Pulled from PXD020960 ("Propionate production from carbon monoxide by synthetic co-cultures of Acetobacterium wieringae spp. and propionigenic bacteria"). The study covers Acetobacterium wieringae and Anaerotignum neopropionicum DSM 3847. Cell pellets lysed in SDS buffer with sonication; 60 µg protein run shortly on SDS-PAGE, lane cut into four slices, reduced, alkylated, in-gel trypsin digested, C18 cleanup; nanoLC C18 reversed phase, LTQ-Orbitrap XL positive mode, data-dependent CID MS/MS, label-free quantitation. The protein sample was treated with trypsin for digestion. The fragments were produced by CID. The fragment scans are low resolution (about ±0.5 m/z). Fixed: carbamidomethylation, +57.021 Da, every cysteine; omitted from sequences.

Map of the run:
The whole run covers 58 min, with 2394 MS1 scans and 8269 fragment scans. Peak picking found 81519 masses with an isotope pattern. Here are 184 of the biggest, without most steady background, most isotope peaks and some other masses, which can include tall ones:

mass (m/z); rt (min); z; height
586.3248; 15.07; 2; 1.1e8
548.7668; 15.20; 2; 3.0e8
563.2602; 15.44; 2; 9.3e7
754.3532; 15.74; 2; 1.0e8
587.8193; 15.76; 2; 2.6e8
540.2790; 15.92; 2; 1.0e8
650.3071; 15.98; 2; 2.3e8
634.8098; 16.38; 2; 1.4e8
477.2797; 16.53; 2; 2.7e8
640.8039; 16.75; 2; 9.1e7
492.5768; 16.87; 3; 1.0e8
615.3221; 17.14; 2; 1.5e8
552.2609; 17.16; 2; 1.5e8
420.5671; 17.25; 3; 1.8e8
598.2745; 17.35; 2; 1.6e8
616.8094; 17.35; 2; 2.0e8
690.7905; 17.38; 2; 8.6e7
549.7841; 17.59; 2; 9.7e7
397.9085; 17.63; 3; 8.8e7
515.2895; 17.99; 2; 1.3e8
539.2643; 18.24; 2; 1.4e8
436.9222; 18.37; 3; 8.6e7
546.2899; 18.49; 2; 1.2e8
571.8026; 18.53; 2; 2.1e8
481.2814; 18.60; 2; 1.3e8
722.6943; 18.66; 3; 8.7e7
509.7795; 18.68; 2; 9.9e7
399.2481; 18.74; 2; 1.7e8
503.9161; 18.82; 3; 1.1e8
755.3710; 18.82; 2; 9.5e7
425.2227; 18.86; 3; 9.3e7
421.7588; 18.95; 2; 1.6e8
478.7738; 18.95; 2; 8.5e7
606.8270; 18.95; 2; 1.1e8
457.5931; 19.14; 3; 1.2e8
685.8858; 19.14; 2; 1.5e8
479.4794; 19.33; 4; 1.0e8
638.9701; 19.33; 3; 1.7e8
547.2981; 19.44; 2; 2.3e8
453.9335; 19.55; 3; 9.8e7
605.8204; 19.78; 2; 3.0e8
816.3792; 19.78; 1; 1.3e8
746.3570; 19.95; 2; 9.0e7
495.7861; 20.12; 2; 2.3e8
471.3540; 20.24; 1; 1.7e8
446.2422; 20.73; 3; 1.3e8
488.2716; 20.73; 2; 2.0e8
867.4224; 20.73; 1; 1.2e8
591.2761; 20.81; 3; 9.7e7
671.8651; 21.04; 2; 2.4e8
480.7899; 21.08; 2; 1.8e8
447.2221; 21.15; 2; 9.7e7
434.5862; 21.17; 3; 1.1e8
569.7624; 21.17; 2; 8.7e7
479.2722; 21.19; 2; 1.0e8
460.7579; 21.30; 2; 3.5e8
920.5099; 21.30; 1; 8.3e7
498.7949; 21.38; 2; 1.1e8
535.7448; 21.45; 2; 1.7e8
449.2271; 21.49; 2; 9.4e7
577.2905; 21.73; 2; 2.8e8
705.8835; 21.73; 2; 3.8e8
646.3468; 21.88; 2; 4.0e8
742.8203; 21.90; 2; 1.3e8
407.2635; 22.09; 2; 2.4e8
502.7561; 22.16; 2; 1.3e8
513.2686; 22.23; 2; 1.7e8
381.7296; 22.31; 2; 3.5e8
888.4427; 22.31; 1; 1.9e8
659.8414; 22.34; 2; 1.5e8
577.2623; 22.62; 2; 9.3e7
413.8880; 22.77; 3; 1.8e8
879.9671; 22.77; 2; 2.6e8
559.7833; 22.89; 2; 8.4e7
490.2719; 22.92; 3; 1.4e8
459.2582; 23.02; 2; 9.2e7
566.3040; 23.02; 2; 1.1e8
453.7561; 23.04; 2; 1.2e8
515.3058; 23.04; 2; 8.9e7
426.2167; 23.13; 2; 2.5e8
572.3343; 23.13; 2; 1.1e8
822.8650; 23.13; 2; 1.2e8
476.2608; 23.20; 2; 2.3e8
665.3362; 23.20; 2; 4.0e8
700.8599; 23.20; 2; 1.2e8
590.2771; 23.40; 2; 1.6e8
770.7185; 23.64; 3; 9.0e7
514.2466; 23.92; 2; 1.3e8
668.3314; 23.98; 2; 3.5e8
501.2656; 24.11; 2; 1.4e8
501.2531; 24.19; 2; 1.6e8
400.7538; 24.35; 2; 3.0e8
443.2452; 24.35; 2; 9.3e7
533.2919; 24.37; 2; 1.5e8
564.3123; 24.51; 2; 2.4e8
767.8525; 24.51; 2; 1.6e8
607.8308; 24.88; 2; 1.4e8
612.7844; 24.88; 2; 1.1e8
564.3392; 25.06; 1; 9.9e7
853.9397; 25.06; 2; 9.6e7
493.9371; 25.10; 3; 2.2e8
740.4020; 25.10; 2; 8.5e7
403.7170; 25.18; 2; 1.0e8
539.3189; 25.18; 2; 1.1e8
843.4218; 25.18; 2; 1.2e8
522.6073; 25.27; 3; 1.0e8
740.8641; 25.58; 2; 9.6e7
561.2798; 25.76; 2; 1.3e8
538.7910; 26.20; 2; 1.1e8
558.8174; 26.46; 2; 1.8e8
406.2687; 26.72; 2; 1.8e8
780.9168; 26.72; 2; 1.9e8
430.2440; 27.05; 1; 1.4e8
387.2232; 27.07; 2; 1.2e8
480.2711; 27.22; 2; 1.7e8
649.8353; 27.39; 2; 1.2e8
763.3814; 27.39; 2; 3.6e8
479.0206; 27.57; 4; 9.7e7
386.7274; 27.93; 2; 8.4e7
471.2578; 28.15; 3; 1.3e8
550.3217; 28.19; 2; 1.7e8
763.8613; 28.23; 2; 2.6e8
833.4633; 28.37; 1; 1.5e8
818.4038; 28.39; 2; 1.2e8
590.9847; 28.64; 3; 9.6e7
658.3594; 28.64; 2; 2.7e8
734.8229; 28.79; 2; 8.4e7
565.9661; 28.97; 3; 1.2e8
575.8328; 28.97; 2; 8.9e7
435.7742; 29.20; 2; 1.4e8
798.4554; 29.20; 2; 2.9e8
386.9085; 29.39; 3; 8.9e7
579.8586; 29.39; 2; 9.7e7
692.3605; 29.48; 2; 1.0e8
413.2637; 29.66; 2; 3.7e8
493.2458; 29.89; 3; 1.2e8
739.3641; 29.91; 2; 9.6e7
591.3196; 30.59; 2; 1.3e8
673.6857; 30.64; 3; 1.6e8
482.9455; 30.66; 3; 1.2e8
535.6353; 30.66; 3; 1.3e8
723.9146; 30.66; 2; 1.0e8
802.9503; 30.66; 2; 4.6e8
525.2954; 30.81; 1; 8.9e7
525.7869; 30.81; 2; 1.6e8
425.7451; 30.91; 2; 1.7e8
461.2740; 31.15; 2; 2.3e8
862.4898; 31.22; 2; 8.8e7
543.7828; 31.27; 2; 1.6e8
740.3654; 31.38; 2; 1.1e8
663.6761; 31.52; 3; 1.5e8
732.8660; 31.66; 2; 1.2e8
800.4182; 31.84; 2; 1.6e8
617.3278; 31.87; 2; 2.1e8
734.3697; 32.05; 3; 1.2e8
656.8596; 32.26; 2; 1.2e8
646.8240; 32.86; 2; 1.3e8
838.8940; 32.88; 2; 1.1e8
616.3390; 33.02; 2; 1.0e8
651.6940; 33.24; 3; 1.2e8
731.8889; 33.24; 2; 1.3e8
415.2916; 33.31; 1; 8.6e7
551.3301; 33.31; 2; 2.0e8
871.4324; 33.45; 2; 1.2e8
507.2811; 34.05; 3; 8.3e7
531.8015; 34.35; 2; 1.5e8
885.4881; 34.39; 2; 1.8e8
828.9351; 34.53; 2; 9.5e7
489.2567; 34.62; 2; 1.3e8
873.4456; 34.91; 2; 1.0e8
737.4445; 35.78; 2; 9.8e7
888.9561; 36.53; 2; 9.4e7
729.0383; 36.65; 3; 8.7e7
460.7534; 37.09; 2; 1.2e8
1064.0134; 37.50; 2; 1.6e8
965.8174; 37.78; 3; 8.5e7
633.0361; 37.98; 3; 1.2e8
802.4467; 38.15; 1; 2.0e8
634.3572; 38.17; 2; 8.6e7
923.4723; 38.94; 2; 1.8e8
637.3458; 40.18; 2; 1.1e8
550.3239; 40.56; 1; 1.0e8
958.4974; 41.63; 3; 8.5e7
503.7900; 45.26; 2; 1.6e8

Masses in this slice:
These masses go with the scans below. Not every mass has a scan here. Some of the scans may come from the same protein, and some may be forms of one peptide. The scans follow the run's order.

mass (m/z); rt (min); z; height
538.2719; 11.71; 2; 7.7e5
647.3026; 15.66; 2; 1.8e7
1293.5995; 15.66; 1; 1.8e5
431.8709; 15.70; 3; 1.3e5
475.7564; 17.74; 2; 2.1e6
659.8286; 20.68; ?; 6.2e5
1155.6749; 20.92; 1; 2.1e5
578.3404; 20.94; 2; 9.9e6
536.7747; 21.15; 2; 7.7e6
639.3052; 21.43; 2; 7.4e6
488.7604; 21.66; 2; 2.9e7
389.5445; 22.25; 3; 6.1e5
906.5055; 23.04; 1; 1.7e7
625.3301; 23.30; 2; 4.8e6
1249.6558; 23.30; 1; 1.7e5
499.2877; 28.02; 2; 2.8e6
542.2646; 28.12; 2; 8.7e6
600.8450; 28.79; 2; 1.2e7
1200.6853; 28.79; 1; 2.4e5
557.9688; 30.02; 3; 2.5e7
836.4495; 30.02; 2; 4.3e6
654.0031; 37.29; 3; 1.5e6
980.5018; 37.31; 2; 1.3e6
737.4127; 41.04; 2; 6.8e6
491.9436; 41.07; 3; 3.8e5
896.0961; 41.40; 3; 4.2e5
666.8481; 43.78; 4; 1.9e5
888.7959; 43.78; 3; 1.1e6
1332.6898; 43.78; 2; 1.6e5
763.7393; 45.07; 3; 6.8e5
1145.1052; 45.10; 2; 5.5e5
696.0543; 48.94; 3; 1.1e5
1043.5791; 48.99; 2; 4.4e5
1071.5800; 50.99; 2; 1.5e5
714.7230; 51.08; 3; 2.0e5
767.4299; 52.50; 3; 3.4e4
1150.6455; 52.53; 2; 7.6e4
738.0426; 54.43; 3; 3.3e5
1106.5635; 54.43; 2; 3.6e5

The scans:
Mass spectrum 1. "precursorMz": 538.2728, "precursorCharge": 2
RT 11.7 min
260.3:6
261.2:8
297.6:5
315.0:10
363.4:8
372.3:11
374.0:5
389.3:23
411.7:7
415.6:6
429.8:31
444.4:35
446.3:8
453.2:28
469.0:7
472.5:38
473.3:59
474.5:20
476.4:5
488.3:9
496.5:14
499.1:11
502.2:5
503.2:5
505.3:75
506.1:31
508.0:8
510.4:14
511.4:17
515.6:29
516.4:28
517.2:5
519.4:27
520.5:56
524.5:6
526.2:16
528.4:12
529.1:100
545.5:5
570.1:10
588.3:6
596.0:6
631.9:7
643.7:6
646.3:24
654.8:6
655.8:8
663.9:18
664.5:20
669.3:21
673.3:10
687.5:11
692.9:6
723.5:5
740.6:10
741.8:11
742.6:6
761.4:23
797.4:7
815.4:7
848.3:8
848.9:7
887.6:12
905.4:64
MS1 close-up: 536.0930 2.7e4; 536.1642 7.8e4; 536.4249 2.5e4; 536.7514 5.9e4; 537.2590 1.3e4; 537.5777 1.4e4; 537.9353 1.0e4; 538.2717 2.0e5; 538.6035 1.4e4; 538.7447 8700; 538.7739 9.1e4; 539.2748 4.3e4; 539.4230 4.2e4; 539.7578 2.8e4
Best match: unidentified

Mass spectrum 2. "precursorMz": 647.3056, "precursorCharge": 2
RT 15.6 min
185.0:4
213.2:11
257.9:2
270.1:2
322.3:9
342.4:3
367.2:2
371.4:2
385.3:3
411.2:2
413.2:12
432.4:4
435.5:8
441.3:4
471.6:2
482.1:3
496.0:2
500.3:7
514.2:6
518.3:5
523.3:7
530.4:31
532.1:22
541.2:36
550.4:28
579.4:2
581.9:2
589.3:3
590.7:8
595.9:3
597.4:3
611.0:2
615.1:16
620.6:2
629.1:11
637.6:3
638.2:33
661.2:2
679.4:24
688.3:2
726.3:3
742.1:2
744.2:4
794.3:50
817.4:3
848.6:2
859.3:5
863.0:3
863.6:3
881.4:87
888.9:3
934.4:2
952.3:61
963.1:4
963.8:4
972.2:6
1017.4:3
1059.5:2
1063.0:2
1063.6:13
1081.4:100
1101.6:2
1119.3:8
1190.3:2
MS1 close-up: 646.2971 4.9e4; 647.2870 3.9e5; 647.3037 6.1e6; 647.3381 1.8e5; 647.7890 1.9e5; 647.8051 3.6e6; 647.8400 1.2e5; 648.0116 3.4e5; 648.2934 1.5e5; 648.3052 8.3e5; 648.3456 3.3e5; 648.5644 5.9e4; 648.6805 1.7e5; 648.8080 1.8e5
Best match: LVEASDEDIM[Oxidation]R [near certain, 99%]
Source protein: Carbamoyl phosphate synthase large chain (carB, A0A5D0WUA9)
Fragment matches:
213.2  b2+
322.3  y2+
342.4  b3+
385.3  a4+
413.2  b4+
441.3  y7++
482.1  b5-H2O+
500.3  b5+
532.1  y4-H2O+ or y9-H2O++
541.2  y9++
550.4  y4+
590.7  y10++
597.4  b6-H2O+
615.1  b6+
638.2  precursor-H2O++
661.2  y5-H2O+
679.4  y5+
726.3  b7-H2O+
744.2  b7+
794.3  y6+
859.3  b8+
881.4  y7+
934.4  y8-H2O+
952.3  y8+
1081.4  y9+
1101.6  b10-H2O+
1119.3  b10+

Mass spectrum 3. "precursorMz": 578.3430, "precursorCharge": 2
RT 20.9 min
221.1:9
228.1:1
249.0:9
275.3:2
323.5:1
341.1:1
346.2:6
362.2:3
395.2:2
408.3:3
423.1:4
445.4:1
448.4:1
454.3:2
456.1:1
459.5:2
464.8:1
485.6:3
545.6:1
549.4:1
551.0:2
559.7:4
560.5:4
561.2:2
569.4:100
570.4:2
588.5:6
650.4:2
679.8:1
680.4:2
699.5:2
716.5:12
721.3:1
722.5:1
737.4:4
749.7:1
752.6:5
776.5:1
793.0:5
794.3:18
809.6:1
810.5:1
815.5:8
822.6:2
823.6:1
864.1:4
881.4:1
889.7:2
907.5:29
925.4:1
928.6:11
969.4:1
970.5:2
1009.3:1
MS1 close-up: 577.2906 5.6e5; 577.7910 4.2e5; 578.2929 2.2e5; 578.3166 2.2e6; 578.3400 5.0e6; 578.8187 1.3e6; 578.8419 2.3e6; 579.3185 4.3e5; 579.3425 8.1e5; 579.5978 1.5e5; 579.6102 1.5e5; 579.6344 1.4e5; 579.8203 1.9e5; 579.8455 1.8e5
Best match: QVIVQEIAQK [near certain, 99%]
Source protein: Large ribosomal subunit protein uL10 (rplJ, A0A1F2PFA2)
Fragment matches:
346.2  y3+
408.3  y7++
459.5  y4+
569.4  precursor-H2O++
588.5  y5+
699.5  y6-NH3+
716.5  y6+
815.5  y7+
928.6  y8+

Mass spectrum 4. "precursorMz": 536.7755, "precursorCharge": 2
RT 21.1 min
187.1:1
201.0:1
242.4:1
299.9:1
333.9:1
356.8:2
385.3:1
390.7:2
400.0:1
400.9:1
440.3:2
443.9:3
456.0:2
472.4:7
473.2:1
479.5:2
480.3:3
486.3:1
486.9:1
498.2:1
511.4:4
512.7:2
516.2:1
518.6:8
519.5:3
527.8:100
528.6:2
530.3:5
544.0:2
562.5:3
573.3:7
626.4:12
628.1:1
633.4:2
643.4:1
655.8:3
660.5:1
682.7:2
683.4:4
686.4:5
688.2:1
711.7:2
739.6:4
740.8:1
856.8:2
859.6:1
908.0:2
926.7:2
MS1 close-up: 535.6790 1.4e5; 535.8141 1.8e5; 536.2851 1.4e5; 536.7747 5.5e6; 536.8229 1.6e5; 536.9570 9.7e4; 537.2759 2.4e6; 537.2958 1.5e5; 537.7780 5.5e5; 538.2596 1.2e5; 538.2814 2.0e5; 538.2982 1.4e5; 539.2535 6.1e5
Best match: EGFLDAHGVK [near certain, 99%]
Source protein: Carbamoyl phosphate synthase large chain (carB, A0A5D0WUA9)
Fragment matches:
443.9  y8++
472.4  y9++
511.4  y5+
527.8  precursor-H2O++
562.5  b5+
626.4  y6+
739.6  y7+
740.8  y7+ iso1

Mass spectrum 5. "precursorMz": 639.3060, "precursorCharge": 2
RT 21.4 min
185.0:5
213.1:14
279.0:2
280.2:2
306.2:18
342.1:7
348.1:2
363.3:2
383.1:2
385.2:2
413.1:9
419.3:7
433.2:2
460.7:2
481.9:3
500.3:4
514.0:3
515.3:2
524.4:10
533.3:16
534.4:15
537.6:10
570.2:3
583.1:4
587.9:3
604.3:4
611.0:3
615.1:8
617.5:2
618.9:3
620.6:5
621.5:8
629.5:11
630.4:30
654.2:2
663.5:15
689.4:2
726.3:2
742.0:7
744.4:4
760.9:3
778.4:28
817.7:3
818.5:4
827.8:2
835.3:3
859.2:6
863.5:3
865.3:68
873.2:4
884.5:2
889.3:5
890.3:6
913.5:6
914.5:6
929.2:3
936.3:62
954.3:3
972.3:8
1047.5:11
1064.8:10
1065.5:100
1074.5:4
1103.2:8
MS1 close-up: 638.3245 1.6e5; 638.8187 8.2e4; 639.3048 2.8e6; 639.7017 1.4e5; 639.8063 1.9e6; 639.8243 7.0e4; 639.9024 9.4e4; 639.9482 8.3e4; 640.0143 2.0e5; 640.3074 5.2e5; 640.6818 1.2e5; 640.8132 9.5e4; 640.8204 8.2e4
Relative to scan 2, this peptide measures about 16.00 Da lighter. Recurring here: scan 2's b2+, b3+, b4+, b5+, b6+, b7+ and b8+. Shifted by that mass: that scan's y2+ to 306.2, y5+ to 663.5, y6+ to 778.4, y7+ to 865.3, y8+ to 936.3.
Best match: LVEASDEDIMR [near certain, 99%]
Source protein: Carbamoyl phosphate synthase large chain (carB, A0A5D0WUA9)
Fragment matches:
185.0  a2+
213.1  b2+
306.2  y2+
342.1  b3+
385.2  a4+
413.1  b4+
419.3  y3+
500.3  b5+
524.4  y9-H2O++
533.3  y9++
615.1  b6+
630.4  precursor-H2O++
663.5  y5+
726.3  b7-H2O+
744.4  b7+
778.4  y6+
859.2  b8+
865.3  y7+
936.3  y8+
954.3  b9-H2O+
972.3  b9+
1047.5  y9-H2O+
1065.5  y9+

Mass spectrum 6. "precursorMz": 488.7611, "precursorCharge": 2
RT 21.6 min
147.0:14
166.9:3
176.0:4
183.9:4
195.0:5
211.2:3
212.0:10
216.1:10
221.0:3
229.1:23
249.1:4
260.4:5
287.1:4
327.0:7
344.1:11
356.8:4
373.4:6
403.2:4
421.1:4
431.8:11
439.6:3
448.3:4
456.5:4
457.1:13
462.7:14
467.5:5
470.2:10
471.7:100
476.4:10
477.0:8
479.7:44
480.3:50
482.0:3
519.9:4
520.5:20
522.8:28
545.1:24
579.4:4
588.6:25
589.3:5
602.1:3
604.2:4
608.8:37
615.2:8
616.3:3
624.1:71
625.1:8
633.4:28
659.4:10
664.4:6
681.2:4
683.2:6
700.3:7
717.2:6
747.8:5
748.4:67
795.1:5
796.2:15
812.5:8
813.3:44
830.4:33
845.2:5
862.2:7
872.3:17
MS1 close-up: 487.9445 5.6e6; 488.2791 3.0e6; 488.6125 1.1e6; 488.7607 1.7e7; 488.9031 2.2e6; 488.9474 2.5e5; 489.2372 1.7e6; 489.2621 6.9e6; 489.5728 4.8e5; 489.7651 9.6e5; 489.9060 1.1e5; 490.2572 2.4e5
Best match: YYYNLIK [toss-up, 60%]; or none of these [toss-up, 40%]
Fragment matches:
147.0  y1+
327.0  b2+
373.4  y3+
470.2  y4-NH3+
479.7  precursor-H2O++
604.2  b4+
700.3  b5-NH3+
717.2  b5+
813.3  y6+
830.4  b6+

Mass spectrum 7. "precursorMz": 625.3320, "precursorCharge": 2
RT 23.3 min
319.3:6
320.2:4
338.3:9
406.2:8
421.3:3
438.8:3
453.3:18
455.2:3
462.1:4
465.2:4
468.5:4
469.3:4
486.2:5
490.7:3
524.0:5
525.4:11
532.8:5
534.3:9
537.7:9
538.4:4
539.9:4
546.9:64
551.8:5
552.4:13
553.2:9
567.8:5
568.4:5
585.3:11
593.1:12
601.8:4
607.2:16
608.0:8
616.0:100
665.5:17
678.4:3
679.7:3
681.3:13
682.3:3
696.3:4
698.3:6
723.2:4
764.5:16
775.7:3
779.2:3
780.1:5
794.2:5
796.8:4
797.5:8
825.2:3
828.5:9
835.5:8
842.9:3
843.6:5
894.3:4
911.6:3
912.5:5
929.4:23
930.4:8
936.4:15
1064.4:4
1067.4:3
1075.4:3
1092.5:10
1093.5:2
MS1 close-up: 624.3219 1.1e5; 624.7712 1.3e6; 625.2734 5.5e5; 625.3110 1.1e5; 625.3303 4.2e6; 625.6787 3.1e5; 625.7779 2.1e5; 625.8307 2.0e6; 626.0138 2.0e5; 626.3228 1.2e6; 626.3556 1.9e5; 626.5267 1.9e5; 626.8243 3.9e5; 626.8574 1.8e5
Best match: NAQTAVLVDYR [near certain, 99%]
Source protein: Large ribosomal subunit protein uL10 (rplJ, A0A1F2PFA2)
Fragment matches:
338.3  y2+
453.3  y3+
486.2  b5+
534.3  y4-H2O+
552.4  y4+
585.3  b6+
616.0  precursor-H2O++
665.5  y5+
681.3  b7-NH3+
682.3  b7-NH3+ iso1
764.5  y6+
797.5  b8+
835.5  y7+
912.5  b9+
936.4  y8+

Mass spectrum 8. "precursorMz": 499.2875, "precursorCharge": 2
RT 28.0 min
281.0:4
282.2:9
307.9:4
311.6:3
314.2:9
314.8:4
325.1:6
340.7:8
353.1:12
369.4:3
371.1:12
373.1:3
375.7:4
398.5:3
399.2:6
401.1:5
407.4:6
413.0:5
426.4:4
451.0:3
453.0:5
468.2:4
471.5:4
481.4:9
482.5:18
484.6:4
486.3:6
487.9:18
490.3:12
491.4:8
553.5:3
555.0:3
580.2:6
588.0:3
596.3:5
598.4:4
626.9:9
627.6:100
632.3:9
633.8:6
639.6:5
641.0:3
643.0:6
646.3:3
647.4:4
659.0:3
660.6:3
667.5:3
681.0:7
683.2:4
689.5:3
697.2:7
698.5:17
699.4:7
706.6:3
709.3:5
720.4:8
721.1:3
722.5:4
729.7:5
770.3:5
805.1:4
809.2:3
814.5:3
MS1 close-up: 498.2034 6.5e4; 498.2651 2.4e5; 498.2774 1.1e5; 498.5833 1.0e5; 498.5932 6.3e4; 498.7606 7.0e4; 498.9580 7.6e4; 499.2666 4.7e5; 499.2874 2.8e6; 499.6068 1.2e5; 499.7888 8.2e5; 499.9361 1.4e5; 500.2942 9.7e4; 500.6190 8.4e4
Best match: EGLAPELIR [near certain, 98%]
Source protein: Phosphomethylpyrimidine synthase (thiC, A0A5D0WVH8)
Fragment matches:
282.2  b3-H2O+
314.2  y5++
340.7  y6-H2O++
353.1  b4-H2O+
371.1  b4+
468.2  b5+
490.3  precursor-H2O++
627.6  y5+
698.5  y6+
699.4  y6+ iso1

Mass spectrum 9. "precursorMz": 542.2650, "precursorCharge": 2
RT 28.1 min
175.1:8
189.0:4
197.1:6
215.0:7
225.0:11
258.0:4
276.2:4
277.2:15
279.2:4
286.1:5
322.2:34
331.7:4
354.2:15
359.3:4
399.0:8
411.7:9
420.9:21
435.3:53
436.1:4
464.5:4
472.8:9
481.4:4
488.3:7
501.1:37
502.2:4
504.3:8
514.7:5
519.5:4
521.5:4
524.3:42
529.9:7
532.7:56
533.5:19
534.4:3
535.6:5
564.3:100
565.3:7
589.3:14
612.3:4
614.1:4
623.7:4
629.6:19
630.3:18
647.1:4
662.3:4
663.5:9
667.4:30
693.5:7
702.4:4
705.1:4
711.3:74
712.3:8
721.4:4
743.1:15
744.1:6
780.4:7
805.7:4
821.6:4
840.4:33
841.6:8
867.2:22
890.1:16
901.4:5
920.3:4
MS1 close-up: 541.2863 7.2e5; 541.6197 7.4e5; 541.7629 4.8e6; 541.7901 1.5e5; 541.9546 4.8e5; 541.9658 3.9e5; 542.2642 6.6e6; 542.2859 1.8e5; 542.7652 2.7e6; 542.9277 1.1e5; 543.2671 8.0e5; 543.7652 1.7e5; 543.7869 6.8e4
Best match: EIEFEIM[Oxidation]R isolated at M+1 [near certain, 99%]
Source protein: Carbamoyl phosphate synthase large chain (carB, A0A5D0WUA9)
Fragment matches:
175.1  y1+
215.0  a2+
225.0  b2-H2O+
322.2  y2+
354.2  b3-H2O+
411.7  y6-H2O++
420.9  y6++
435.3  y3+
436.1  y3+ iso1
532.7  precursor-H2O++
564.3  y4+
565.3  y4+ iso1
630.3  b5-H2O+
711.3  y5+
712.3  y5+ iso1
840.4  y6+

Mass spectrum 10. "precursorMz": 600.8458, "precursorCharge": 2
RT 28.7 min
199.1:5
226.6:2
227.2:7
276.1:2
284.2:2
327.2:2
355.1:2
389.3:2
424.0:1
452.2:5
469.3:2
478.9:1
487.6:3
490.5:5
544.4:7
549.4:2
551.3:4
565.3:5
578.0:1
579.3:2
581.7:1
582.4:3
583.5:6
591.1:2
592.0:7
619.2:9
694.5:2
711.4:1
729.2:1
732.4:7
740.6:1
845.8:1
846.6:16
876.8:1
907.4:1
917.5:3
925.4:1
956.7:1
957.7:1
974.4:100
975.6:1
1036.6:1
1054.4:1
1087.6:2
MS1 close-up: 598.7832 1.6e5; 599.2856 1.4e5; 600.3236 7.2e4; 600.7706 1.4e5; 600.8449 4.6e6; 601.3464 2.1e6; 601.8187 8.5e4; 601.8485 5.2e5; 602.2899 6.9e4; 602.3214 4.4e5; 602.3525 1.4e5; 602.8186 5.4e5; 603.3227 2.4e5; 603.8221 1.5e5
Best match: LLGANLETIEK [near certain, 99%]
Source protein: Carbamoyl phosphate synthase large chain (carB, A0A5D0WUA9)
Fragment matches:
199.1  a2+
227.2  b2+
276.1  y2+
284.2  b3+
327.2  a4+
355.1  b4+
452.2  b5-NH3+
469.3  b5+
544.4  y10++
565.3  b6-NH3+
582.4  b6+
592.0  precursor-H2O++
619.2  y5+
711.4  b7+
732.4  y6+
846.6  y7+
917.5  y8+
974.4  y9+
975.6  y9+ iso1
1087.6  y10+

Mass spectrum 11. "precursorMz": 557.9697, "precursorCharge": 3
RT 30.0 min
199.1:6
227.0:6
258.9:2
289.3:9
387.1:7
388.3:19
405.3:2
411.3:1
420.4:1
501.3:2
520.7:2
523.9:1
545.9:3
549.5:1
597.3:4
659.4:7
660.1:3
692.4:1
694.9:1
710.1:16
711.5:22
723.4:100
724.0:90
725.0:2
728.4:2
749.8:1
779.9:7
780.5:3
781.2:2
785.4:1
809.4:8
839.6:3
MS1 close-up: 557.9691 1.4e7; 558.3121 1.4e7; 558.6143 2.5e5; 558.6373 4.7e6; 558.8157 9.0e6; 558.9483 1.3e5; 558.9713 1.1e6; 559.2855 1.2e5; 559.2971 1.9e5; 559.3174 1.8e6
Against scan 10, the neutral mass is about 471.21 Da heavier. Recurring here: that scan's b2+ and b7+. Moved by the same mass, divided by the ion's charge: that scan's y10++ to 779.9 (y14++ here).
Best match: LLGANLETIEKAEDR [near certain, 99%]
Source protein: Carbamoyl phosphate synthase large chain (carB, A0A5D0WUA9)
Fragment matches:
199.1  a2+
227.0  b2+
545.9  y9++
659.4  y11++
711.5  b7+
723.4  y13++
779.9  y14++

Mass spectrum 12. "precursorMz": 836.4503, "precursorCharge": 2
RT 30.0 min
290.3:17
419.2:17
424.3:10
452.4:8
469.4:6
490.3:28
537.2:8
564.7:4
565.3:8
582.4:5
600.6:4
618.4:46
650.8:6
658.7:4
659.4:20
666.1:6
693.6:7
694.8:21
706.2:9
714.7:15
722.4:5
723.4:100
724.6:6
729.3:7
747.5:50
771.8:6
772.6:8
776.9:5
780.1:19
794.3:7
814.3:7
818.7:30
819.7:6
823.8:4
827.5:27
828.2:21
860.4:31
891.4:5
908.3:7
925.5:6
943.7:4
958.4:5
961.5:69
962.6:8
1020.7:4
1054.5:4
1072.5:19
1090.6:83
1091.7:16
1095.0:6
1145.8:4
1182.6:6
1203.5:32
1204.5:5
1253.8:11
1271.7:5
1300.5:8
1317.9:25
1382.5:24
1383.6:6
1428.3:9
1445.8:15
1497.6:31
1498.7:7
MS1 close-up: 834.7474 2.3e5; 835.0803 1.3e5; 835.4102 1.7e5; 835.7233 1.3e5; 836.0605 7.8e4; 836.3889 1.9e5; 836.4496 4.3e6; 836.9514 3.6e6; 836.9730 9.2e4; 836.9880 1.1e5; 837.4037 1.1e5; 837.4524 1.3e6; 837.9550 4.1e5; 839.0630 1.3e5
The same neutral mass as scan 11, at another charge and at about the same time. Recurring here: scan 11's y11++, y13++ and y14++.
Best match: LLGANLETIEKAEDR [near certain, 99%]
Source protein: Carbamoyl phosphate synthase large chain (carB, A0A5D0WUA9)
Fragment matches:
290.3  y2+
419.2  y3+
452.4  b5-NH3+
469.4  b5+
490.3  y4+
565.3  b6-NH3+
582.4  b6+
618.4  y5+
659.4  y11++
693.6  b7-H2O+
694.8  y12++
714.7  y13-H2O++
723.4  y13++
729.3  y6-H2O+
747.5  y6+
780.1  y14++
794.3  b8-H2O+
827.5  precursor-H2O++
860.4  y7+
925.5  b9+
961.5  y8+
962.6  y8+ iso1
1054.5  b10+
1072.5  y9-H2O+
1090.6  y9+
1091.7  y9+ iso1
1182.6  b11+
1203.5  y10+
1204.5  y10+ iso1
1253.8  b12+
1317.9  y11+
1445.8  y13+
1497.6  b14+
1498.7  b14+ iso1

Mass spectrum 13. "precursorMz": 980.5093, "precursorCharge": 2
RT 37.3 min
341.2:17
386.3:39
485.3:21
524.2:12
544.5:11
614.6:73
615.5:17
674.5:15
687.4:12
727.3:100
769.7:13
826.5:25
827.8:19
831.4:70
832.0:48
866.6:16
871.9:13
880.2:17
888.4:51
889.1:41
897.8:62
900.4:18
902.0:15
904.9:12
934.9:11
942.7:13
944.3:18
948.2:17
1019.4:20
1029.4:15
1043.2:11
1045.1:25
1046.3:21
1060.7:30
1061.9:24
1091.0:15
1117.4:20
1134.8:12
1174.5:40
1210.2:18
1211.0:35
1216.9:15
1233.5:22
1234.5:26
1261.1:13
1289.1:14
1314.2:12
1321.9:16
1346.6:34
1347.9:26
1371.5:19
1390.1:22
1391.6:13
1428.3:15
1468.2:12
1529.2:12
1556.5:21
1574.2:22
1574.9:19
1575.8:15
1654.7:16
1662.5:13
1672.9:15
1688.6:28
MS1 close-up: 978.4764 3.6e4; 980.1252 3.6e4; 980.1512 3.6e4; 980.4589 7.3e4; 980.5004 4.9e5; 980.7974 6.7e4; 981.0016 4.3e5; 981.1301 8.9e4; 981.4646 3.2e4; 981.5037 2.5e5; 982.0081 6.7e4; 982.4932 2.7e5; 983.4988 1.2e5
Best match: ALNPENFNYAVIEVNPR [very likely, 90%]
Source protein: Carbamoyl phosphate synthase large chain (carB, A0A5D0WUA9)
Fragment matches:
386.3  y3+
485.3  y4+
614.6  y5+
615.5  y5+ iso1
727.3  y6+
826.5  y7+
831.4  y14++
888.4  y15++
897.8  y8+
900.4  b8+
1060.7  y9+
1117.4  b10-NH3+
1134.8  b10+
1174.5  y10+
1233.5  b11+
1321.9  y11+
1346.6  b12+
1574.9  b14+
1575.8  b14+ iso1

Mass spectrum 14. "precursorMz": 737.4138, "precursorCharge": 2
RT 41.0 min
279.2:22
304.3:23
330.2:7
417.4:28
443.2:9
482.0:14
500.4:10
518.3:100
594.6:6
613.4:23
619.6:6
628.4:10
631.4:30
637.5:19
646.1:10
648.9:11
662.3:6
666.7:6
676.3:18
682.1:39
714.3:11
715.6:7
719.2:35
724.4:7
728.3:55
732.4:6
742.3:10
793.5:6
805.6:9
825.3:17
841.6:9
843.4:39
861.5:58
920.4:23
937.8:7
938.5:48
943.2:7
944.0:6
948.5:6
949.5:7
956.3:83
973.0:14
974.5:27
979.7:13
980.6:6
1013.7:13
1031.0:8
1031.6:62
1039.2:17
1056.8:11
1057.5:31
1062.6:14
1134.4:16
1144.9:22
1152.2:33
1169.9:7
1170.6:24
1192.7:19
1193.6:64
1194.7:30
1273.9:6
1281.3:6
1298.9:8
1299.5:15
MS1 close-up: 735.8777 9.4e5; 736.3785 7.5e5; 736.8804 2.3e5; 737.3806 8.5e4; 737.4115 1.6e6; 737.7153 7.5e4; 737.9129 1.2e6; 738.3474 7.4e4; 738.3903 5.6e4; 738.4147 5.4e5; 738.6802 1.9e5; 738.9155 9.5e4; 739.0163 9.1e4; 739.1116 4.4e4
Best match: SIELGLETLTIER [near certain, 99%]
Source protein: Carbamoyl phosphate synthase large chain (carB, A0A5D0WUA9)
Fragment matches:
304.3  y2+
330.2  b3+
417.4  y3+
443.2  b4+
500.4  b5+
518.3  y4+
613.4  b6+
631.4  y5+
637.5  y11++
714.3  y6-H2O+ or a7+
715.6  y6-NH3+
724.4  b7-H2O+
728.3  precursor-H2O++
732.4  y6+
742.3  b7+
843.4  b8+
861.5  y7+
938.5  b9-H2O+
956.3  b9+
974.5  y8+
1013.7  y9-H2O+
1031.6  y9+
1057.5  b10+
1144.9  y10+
1170.6  b11+
1273.9  y11+
1299.5  b12+

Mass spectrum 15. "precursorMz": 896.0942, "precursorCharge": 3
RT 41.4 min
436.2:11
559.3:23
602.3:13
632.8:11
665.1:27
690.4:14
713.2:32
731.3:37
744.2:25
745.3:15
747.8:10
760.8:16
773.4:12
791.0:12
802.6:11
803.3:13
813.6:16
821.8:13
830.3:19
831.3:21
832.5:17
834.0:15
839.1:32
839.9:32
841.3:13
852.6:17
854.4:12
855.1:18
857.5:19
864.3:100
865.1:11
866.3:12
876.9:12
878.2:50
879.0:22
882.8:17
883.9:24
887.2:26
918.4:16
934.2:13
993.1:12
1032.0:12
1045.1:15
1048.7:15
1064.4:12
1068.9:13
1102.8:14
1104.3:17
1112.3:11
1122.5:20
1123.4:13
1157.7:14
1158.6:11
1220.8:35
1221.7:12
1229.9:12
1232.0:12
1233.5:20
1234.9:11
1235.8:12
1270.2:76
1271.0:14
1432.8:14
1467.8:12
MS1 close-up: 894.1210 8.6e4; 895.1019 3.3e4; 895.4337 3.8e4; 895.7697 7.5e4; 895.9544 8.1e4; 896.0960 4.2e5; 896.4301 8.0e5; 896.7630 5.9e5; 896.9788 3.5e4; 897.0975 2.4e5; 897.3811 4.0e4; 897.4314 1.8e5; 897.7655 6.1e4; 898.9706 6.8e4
Best match: unidentified

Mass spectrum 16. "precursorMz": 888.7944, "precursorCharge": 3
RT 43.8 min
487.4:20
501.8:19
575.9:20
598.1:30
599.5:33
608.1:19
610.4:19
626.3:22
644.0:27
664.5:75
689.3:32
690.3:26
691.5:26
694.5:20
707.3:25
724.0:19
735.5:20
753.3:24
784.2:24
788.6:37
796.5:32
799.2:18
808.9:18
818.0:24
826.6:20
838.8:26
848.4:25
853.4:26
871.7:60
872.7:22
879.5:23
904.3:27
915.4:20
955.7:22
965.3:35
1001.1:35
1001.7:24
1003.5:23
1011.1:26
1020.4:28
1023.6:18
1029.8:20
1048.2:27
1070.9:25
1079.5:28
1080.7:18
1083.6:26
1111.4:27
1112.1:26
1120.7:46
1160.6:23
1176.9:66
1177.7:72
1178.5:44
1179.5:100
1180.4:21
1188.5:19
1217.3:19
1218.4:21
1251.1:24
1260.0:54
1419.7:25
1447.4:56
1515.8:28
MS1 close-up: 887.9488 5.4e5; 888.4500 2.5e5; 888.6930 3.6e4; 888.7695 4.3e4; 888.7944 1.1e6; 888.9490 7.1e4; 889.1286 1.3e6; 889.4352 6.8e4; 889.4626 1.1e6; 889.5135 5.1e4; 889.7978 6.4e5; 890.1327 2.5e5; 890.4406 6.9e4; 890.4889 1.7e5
Best match: VLVIGSGPIVIGQAAEFDYAGTQACK [very likely, 90%]
Source protein: Carbamoyl phosphate synthase large chain (carB, A0A5D0WUA9)
Fragment matches:
626.3  b7+
644.0  b14-H2O++
664.5  y6+
735.5  y7+
753.3  b16++
808.9  y15++
826.6  b17++
965.3  b19++
1001.1  b20++
1020.4  y19++ or b21-H2O++
1029.8  b21++
1120.7  y22++
1160.6  y10+
1176.9  y23++
1179.5  b24++
1260.0  b25++

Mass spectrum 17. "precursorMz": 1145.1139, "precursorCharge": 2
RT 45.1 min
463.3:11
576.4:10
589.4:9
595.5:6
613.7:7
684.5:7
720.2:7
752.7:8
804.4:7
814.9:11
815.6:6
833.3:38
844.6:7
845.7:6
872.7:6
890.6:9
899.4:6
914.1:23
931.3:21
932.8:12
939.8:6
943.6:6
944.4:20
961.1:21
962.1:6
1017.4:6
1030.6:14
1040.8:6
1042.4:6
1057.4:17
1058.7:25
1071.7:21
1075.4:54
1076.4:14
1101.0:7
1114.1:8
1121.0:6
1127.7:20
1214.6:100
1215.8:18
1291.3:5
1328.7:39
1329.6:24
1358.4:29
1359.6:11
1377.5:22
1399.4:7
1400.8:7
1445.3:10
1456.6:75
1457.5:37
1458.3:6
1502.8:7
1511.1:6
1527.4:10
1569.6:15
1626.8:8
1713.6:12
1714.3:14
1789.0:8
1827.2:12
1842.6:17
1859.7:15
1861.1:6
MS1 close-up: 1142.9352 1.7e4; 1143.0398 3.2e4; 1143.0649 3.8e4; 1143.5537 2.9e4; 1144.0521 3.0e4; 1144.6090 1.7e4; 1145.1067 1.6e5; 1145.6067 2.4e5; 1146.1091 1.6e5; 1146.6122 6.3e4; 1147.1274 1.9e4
Best match: AYDILSGIGANPSVSDVEAGLIK [very likely, 90%]
Source protein: Iron-containing alcohol dehydrogenase (LNN31_01510, A0ABY6HI82)
Fragment matches:
463.3  b4+
576.4  b5+
720.2  b7+
833.3  b8+
914.1  y19++ or y9-NH3+
931.3  y9+
943.6  b10-H2O+
961.1  b10+
962.1  b10+ iso1
1030.6  y10+
1057.4  b11-H2O+
1075.4  b11+
1076.4  b11+ iso1
1214.6  y12+
1215.8  y12+ iso1
1328.7  y13+
1329.6  y13+ iso1
1358.4  b14+
1359.6  b14+ iso1
1399.4  y14+
1445.3  b15+
1456.6  y15+
1457.5  y15+ iso1
1569.6  y16+
1626.8  y17+
1713.6  y18+
1842.6  b19-NH3+
1859.7  b19+

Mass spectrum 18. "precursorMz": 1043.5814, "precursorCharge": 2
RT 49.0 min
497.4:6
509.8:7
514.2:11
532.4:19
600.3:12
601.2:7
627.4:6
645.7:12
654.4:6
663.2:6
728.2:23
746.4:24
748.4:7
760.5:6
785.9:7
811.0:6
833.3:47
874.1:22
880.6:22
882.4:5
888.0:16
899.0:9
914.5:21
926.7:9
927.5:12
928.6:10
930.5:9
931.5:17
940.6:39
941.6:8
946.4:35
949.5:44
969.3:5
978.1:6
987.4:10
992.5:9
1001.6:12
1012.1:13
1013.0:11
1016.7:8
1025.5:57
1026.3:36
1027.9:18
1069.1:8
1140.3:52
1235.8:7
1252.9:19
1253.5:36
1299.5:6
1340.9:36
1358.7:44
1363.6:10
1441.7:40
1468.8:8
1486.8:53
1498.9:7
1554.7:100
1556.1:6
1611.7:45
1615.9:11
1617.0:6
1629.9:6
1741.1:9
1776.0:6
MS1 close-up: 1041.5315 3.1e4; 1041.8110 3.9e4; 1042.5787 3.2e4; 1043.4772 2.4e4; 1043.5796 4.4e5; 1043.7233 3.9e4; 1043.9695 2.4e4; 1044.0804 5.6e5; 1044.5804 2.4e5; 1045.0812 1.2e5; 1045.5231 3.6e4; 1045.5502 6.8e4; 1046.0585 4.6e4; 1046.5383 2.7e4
Best match: IILMEKPDSILSTLGGQTGL [near certain, 99%]
Source protein: Carbamoyl phosphate synthase large chain (carB, A0A5D0WUA9)
Fragment matches:
514.2  y6-H2O+
532.4  y6+
600.3  b5+
728.2  b6+ or y8-H2O+
746.4  y8+
833.3  y9+
874.1  y17++
899.0  b17++
930.5  y18++
940.6  b8+
941.6  b8+ iso1
946.4  y10+
949.5  b18++
987.4  y19++
1235.8  b11-H2O+
1253.5  b11+
1340.9  b12+
1358.7  y14+
1441.7  b13+
1468.8  y15-H2O+
1486.8  y15+
1554.7  b14+
1611.7  b15+
1615.9  y16+
1617.0  y16+ iso1

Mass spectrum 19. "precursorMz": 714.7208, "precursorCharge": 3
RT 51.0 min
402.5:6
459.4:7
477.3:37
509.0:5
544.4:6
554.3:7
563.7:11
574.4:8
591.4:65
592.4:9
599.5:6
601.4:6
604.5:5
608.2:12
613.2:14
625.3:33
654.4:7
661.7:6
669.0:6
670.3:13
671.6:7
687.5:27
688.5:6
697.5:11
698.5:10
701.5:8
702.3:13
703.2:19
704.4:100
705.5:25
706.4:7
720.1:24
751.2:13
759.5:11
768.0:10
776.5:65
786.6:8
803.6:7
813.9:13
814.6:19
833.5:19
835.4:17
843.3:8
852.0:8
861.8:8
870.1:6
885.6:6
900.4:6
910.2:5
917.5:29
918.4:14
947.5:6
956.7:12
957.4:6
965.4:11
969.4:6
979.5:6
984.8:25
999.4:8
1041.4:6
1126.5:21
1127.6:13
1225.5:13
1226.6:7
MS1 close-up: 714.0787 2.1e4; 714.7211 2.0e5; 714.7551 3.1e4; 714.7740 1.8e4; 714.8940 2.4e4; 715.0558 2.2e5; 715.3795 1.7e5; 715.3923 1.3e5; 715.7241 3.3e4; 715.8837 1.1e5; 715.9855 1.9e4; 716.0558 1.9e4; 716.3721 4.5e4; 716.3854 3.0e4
Best match: VLGGLNAPISGFVNVLNGNMR [near certain, 99%]
Source protein: Large ribosomal subunit protein uL10 (rplJ, A0A1F2PFA2)
Fragment matches:
477.3  y4+
509.0  y9++
554.3  b6+
591.4  y5+
592.4  y5+ iso1
604.5  b13-H2O++
613.2  b13++
625.3  b7+
654.4  y12++
670.3  b14++
704.4  y6+
705.5  y6+ iso1
720.1  b15++
759.5  y14++
776.5  b16++
803.6  y7+
833.5  b17++
835.4  b9+
852.0  y16++
910.2  b19-H2O++
917.5  y8+
918.4  y8+ iso1
956.7  y19-H2O++
965.4  y19++
979.5  b11+
984.8  b20++
1126.5  b12+
1127.6  b12+ iso1
1225.5  b13+
1226.6  b13+ iso1

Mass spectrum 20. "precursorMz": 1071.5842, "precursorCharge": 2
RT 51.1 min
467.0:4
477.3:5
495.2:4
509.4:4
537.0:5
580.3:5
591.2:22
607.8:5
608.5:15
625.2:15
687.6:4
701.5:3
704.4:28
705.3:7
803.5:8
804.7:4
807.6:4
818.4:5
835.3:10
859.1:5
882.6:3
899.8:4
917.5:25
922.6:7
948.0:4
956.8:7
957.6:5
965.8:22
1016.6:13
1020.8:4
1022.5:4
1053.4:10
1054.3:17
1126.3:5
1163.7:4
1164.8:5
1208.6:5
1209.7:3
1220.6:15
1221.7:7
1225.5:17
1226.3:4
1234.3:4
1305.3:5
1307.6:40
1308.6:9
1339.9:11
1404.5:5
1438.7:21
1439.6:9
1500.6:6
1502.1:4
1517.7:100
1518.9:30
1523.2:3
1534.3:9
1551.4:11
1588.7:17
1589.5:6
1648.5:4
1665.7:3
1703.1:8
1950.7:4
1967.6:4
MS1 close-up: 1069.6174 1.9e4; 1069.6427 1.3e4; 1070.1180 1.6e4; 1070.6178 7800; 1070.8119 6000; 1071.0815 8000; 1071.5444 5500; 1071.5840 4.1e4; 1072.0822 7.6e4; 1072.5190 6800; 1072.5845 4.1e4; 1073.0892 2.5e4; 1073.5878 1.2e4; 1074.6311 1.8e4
The same neutral mass as scan 19, in a different charge state and at about the same time. Recurring here: scan 19's b7+, b9+, b13+, y4+, y5+, y7+, y8+ and y19++.
Best match: VLGGLNAPISGFVNVLNGNMR [near certain, 99%]
Source protein: Large ribosomal subunit protein uL10 (rplJ, A0A1F2PFA2)
Fragment matches:
477.3  y4+
591.2  y5+
608.5  b7-NH3+
625.2  b7+
704.4  y6+ or b8-H2O+
803.5  y7+
807.6  a9+
818.4  b9-NH3+
835.3  b9+
917.5  y8+
922.6  b10+
965.8  y19++
1016.6  y9+
1163.7  y10+
1208.6  b13-NH3+
1209.7  b13-NH3+ iso1
1220.6  y11+
1221.7  y11+ iso1
1225.5  b13+
1226.3  b13+ iso1
1307.6  y12+
1308.6  y12+ iso1
1339.9  b14+
1438.7  b15+
1439.6  b15+ iso1
1500.6  y14-NH3+
1517.7  y14+
1588.7  y15+
1665.7  b17+

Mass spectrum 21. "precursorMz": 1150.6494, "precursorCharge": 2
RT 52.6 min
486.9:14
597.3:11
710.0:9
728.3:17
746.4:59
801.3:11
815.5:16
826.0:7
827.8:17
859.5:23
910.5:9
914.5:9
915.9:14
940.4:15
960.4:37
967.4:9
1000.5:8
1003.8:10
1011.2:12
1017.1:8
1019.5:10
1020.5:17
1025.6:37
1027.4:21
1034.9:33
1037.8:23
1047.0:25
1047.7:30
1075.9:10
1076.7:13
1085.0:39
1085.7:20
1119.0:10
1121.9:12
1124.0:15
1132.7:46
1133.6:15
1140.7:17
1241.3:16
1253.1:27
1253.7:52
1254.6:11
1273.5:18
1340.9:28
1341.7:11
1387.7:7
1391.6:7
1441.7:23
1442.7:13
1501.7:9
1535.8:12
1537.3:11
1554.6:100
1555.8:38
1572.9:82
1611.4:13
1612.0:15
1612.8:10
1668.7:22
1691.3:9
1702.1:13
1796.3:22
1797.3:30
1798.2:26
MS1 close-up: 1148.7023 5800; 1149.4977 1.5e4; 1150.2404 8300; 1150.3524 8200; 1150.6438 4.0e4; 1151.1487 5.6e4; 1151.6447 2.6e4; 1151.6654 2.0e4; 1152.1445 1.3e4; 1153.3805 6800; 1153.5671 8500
Compared with scan 18, the neutral mass is about 214.14 Da heavier. Recurring here: that scan's b8+, b11+, b12+, b13+, b14+ and b15+. Shifted by that mass, divided by the ion's charge: scan 18's y6+ to 746.4 (y8+ here), y8+ to 960.4 (y10+ here), y9+ to 1047.7 (y11+ here), y14+ to 1572.9 (y16+ here), y18++ to 1037.8 (y20++ here).
Best match: IILMEKPDSILSTLGGQTGLTL [near certain, 99%]
Source protein: Carbamoyl phosphate synthase large chain (carB, A0A5D0WUA9)
Fragment matches:
728.3  b6+ or y8-H2O+
746.4  y8+
826.0  b16-H2O++
859.5  y9+
940.4  b8+
960.4  y10+
1027.4  b9+
1034.9  b20++
1037.8  y20++
1047.7  y11+
1085.0  b21++ or y21-H2O++
1140.7  b10+
1253.7  b11+
1254.6  b11+ iso1
1273.5  y13+
1340.9  b12+
1341.7  b12+ iso1
1441.7  b13+
1442.7  b13+ iso1
1554.6  b14+
1555.8  b14+ iso1
1572.9  y16+
1612.0  b15+
1668.7  b16+

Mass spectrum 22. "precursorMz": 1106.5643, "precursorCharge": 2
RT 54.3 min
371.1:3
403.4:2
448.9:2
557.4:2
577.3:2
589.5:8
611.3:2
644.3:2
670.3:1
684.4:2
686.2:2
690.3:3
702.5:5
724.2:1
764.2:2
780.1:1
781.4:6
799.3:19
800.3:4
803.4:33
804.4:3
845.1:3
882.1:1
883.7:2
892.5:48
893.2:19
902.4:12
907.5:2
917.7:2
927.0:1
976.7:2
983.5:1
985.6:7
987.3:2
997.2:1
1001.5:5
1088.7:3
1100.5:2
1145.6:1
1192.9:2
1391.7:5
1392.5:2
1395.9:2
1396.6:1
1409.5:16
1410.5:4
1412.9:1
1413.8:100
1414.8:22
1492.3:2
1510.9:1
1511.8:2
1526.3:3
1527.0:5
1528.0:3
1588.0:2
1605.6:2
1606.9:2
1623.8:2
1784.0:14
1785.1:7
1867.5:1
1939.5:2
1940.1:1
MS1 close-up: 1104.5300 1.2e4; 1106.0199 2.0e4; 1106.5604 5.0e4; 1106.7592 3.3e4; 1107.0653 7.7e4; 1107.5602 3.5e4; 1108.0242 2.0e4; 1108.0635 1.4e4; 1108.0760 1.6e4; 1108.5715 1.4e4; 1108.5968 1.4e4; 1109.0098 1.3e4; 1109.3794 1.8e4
Best match: EIGEPCIPSEVVVTIEDAVR [near certain, 99%]
Source protein: Carbamoyl phosphate synthase large chain (carB, A0A5D0WUA9)
Fragment matches:
589.5  y5+
686.2  b6+
702.5  y6+
781.4  b7-H2O+
799.3  b7+
800.3  b7+ iso1
803.4  y7+
804.4  y7+ iso1
892.5  y16++
902.4  y8+
985.6  y18++
1001.5  y9+
1391.7  b13-H2O+
1395.9  y13-H2O+
1409.5  b13+
1410.5  b13+ iso1
1413.8  y13+
1414.8  y13+ iso1
1527.0  y14+
1528.0  y14+ iso1
1623.8  b15+
1784.0  y16+
1785.1  y16+ iso1

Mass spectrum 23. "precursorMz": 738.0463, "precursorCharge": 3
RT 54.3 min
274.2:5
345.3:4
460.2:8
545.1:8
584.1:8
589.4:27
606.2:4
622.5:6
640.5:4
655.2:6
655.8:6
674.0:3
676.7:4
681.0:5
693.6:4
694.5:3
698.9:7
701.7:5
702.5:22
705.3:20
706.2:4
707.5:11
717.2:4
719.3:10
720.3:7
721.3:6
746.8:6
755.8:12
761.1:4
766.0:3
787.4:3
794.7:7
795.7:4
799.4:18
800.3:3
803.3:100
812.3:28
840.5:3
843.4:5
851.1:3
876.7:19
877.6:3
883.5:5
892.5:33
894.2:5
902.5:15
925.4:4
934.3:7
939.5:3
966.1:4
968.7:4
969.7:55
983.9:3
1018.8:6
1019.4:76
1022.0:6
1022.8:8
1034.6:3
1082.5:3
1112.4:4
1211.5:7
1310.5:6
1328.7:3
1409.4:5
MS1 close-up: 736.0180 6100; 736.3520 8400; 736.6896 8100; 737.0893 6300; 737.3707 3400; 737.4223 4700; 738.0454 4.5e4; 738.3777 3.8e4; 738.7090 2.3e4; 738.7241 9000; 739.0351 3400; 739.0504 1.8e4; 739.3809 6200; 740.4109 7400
The same neutral mass as scan 22, at another charge and at about the same time. Shared peaks include that scan's b7+, y5+, y6+, y7+, y8+ and y16++.
Best match: EIGEPCIPSEVVVTIEDAVR [near certain, 99%]
Source protein: Carbamoyl phosphate synthase large chain (carB, A0A5D0WUA9)
Fragment matches:
274.2  y2+
345.3  y3+
460.2  y4+
589.4  y5+
655.8  b12++
702.5  y6+
705.3  b13++
707.5  y13++
755.8  b14++ or y14-NH3++
799.4  b7+
800.3  b7+ iso1
803.3  y7+
812.3  b15++
876.7  b16++
892.5  y16++
902.5  y8+
969.7  b18++
1019.4  b19++
1211.5  b11+

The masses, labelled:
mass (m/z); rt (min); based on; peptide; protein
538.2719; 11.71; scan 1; not assigned; -
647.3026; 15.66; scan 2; LVEASDEDIM[Oxidation]R; carB
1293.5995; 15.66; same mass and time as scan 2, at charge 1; LVEASDEDIM[Oxidation]R; carB
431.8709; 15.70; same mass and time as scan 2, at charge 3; LVEASDEDIM[Oxidation]R; carB
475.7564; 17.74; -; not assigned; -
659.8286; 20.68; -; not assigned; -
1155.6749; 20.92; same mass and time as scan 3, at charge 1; QVIVQEIAQK; rplJ
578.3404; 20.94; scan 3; QVIVQEIAQK; rplJ
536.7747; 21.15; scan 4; EGFLDAHGVK; carB
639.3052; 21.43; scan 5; LVEASDEDIMR; carB
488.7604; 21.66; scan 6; YYYNLIK (uncertain); -
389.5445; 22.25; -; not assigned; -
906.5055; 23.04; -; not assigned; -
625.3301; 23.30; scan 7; NAQTAVLVDYR; rplJ
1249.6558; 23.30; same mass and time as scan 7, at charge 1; NAQTAVLVDYR; rplJ
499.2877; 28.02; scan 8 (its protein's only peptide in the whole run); EGLAPELIR; thiC (rests on one peptide)
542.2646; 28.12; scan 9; EIEFEIM[Oxidation]R isolated at M+1; carB
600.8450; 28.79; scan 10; LLGANLETIEK; carB
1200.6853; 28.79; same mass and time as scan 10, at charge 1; LLGANLETIEK; carB
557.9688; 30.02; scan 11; LLGANLETIEKAEDR; carB
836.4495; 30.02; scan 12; LLGANLETIEKAEDR; carB
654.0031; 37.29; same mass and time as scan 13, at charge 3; ALNPENFNYAVIEVNPR; carB
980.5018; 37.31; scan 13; ALNPENFNYAVIEVNPR; carB
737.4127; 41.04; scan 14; SIELGLETLTIER; carB
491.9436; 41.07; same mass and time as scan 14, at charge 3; SIELGLETLTIER; carB
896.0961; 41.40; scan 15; not assigned; -
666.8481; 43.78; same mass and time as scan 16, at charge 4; VLVIGSGPIVIGQAAEFDYAGTQACK; carB
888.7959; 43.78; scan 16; VLVIGSGPIVIGQAAEFDYAGTQACK; carB
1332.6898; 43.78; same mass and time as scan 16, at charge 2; VLVIGSGPIVIGQAAEFDYAGTQACK; carB
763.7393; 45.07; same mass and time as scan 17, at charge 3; AYDILSGIGANPSVSDVEAGLIK; Iron-containing alcohol dehydrogenase (A0ABY6HI82)
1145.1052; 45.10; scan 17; AYDILSGIGANPSVSDVEAGLIK; Iron-containing alcohol dehydrogenase (A0ABY6HI82)
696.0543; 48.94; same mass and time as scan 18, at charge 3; IILMEKPDSILSTLGGQTGL; carB
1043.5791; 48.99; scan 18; IILMEKPDSILSTLGGQTGL; carB
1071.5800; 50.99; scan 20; VLGGLNAPISGFVNVLNGNMR; rplJ
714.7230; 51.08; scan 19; VLGGLNAPISGFVNVLNGNMR; rplJ
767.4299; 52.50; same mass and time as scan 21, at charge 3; IILMEKPDSILSTLGGQTGLTL; carB
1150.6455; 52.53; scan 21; IILMEKPDSILSTLGGQTGLTL; carB
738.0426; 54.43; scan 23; EIGEPCIPSEVVVTIEDAVR; carB
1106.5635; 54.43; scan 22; EIGEPCIPSEVVVTIEDAVR; carB

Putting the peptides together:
- Scans 2, 4, 5, 9, 10, 11, 12, 13, 14, 16, 18, 21, 22 and 23: 11 peptides of Carbamoyl phosphate synthase large chain (carB, A0A5D0WUA9). These scans cover residues 10-35, 77-98, 105-129, 138-157, 215-222, 286-302 and 399-422 of its 1066 residues.
- Scans 3, 7, 19 and 20: 3 peptides of Large ribosomal subunit protein uL10 (rplJ, A0A1F2PFA2). These scans cover residues 8-17, 20-30 and 138-158 of its 173 residues.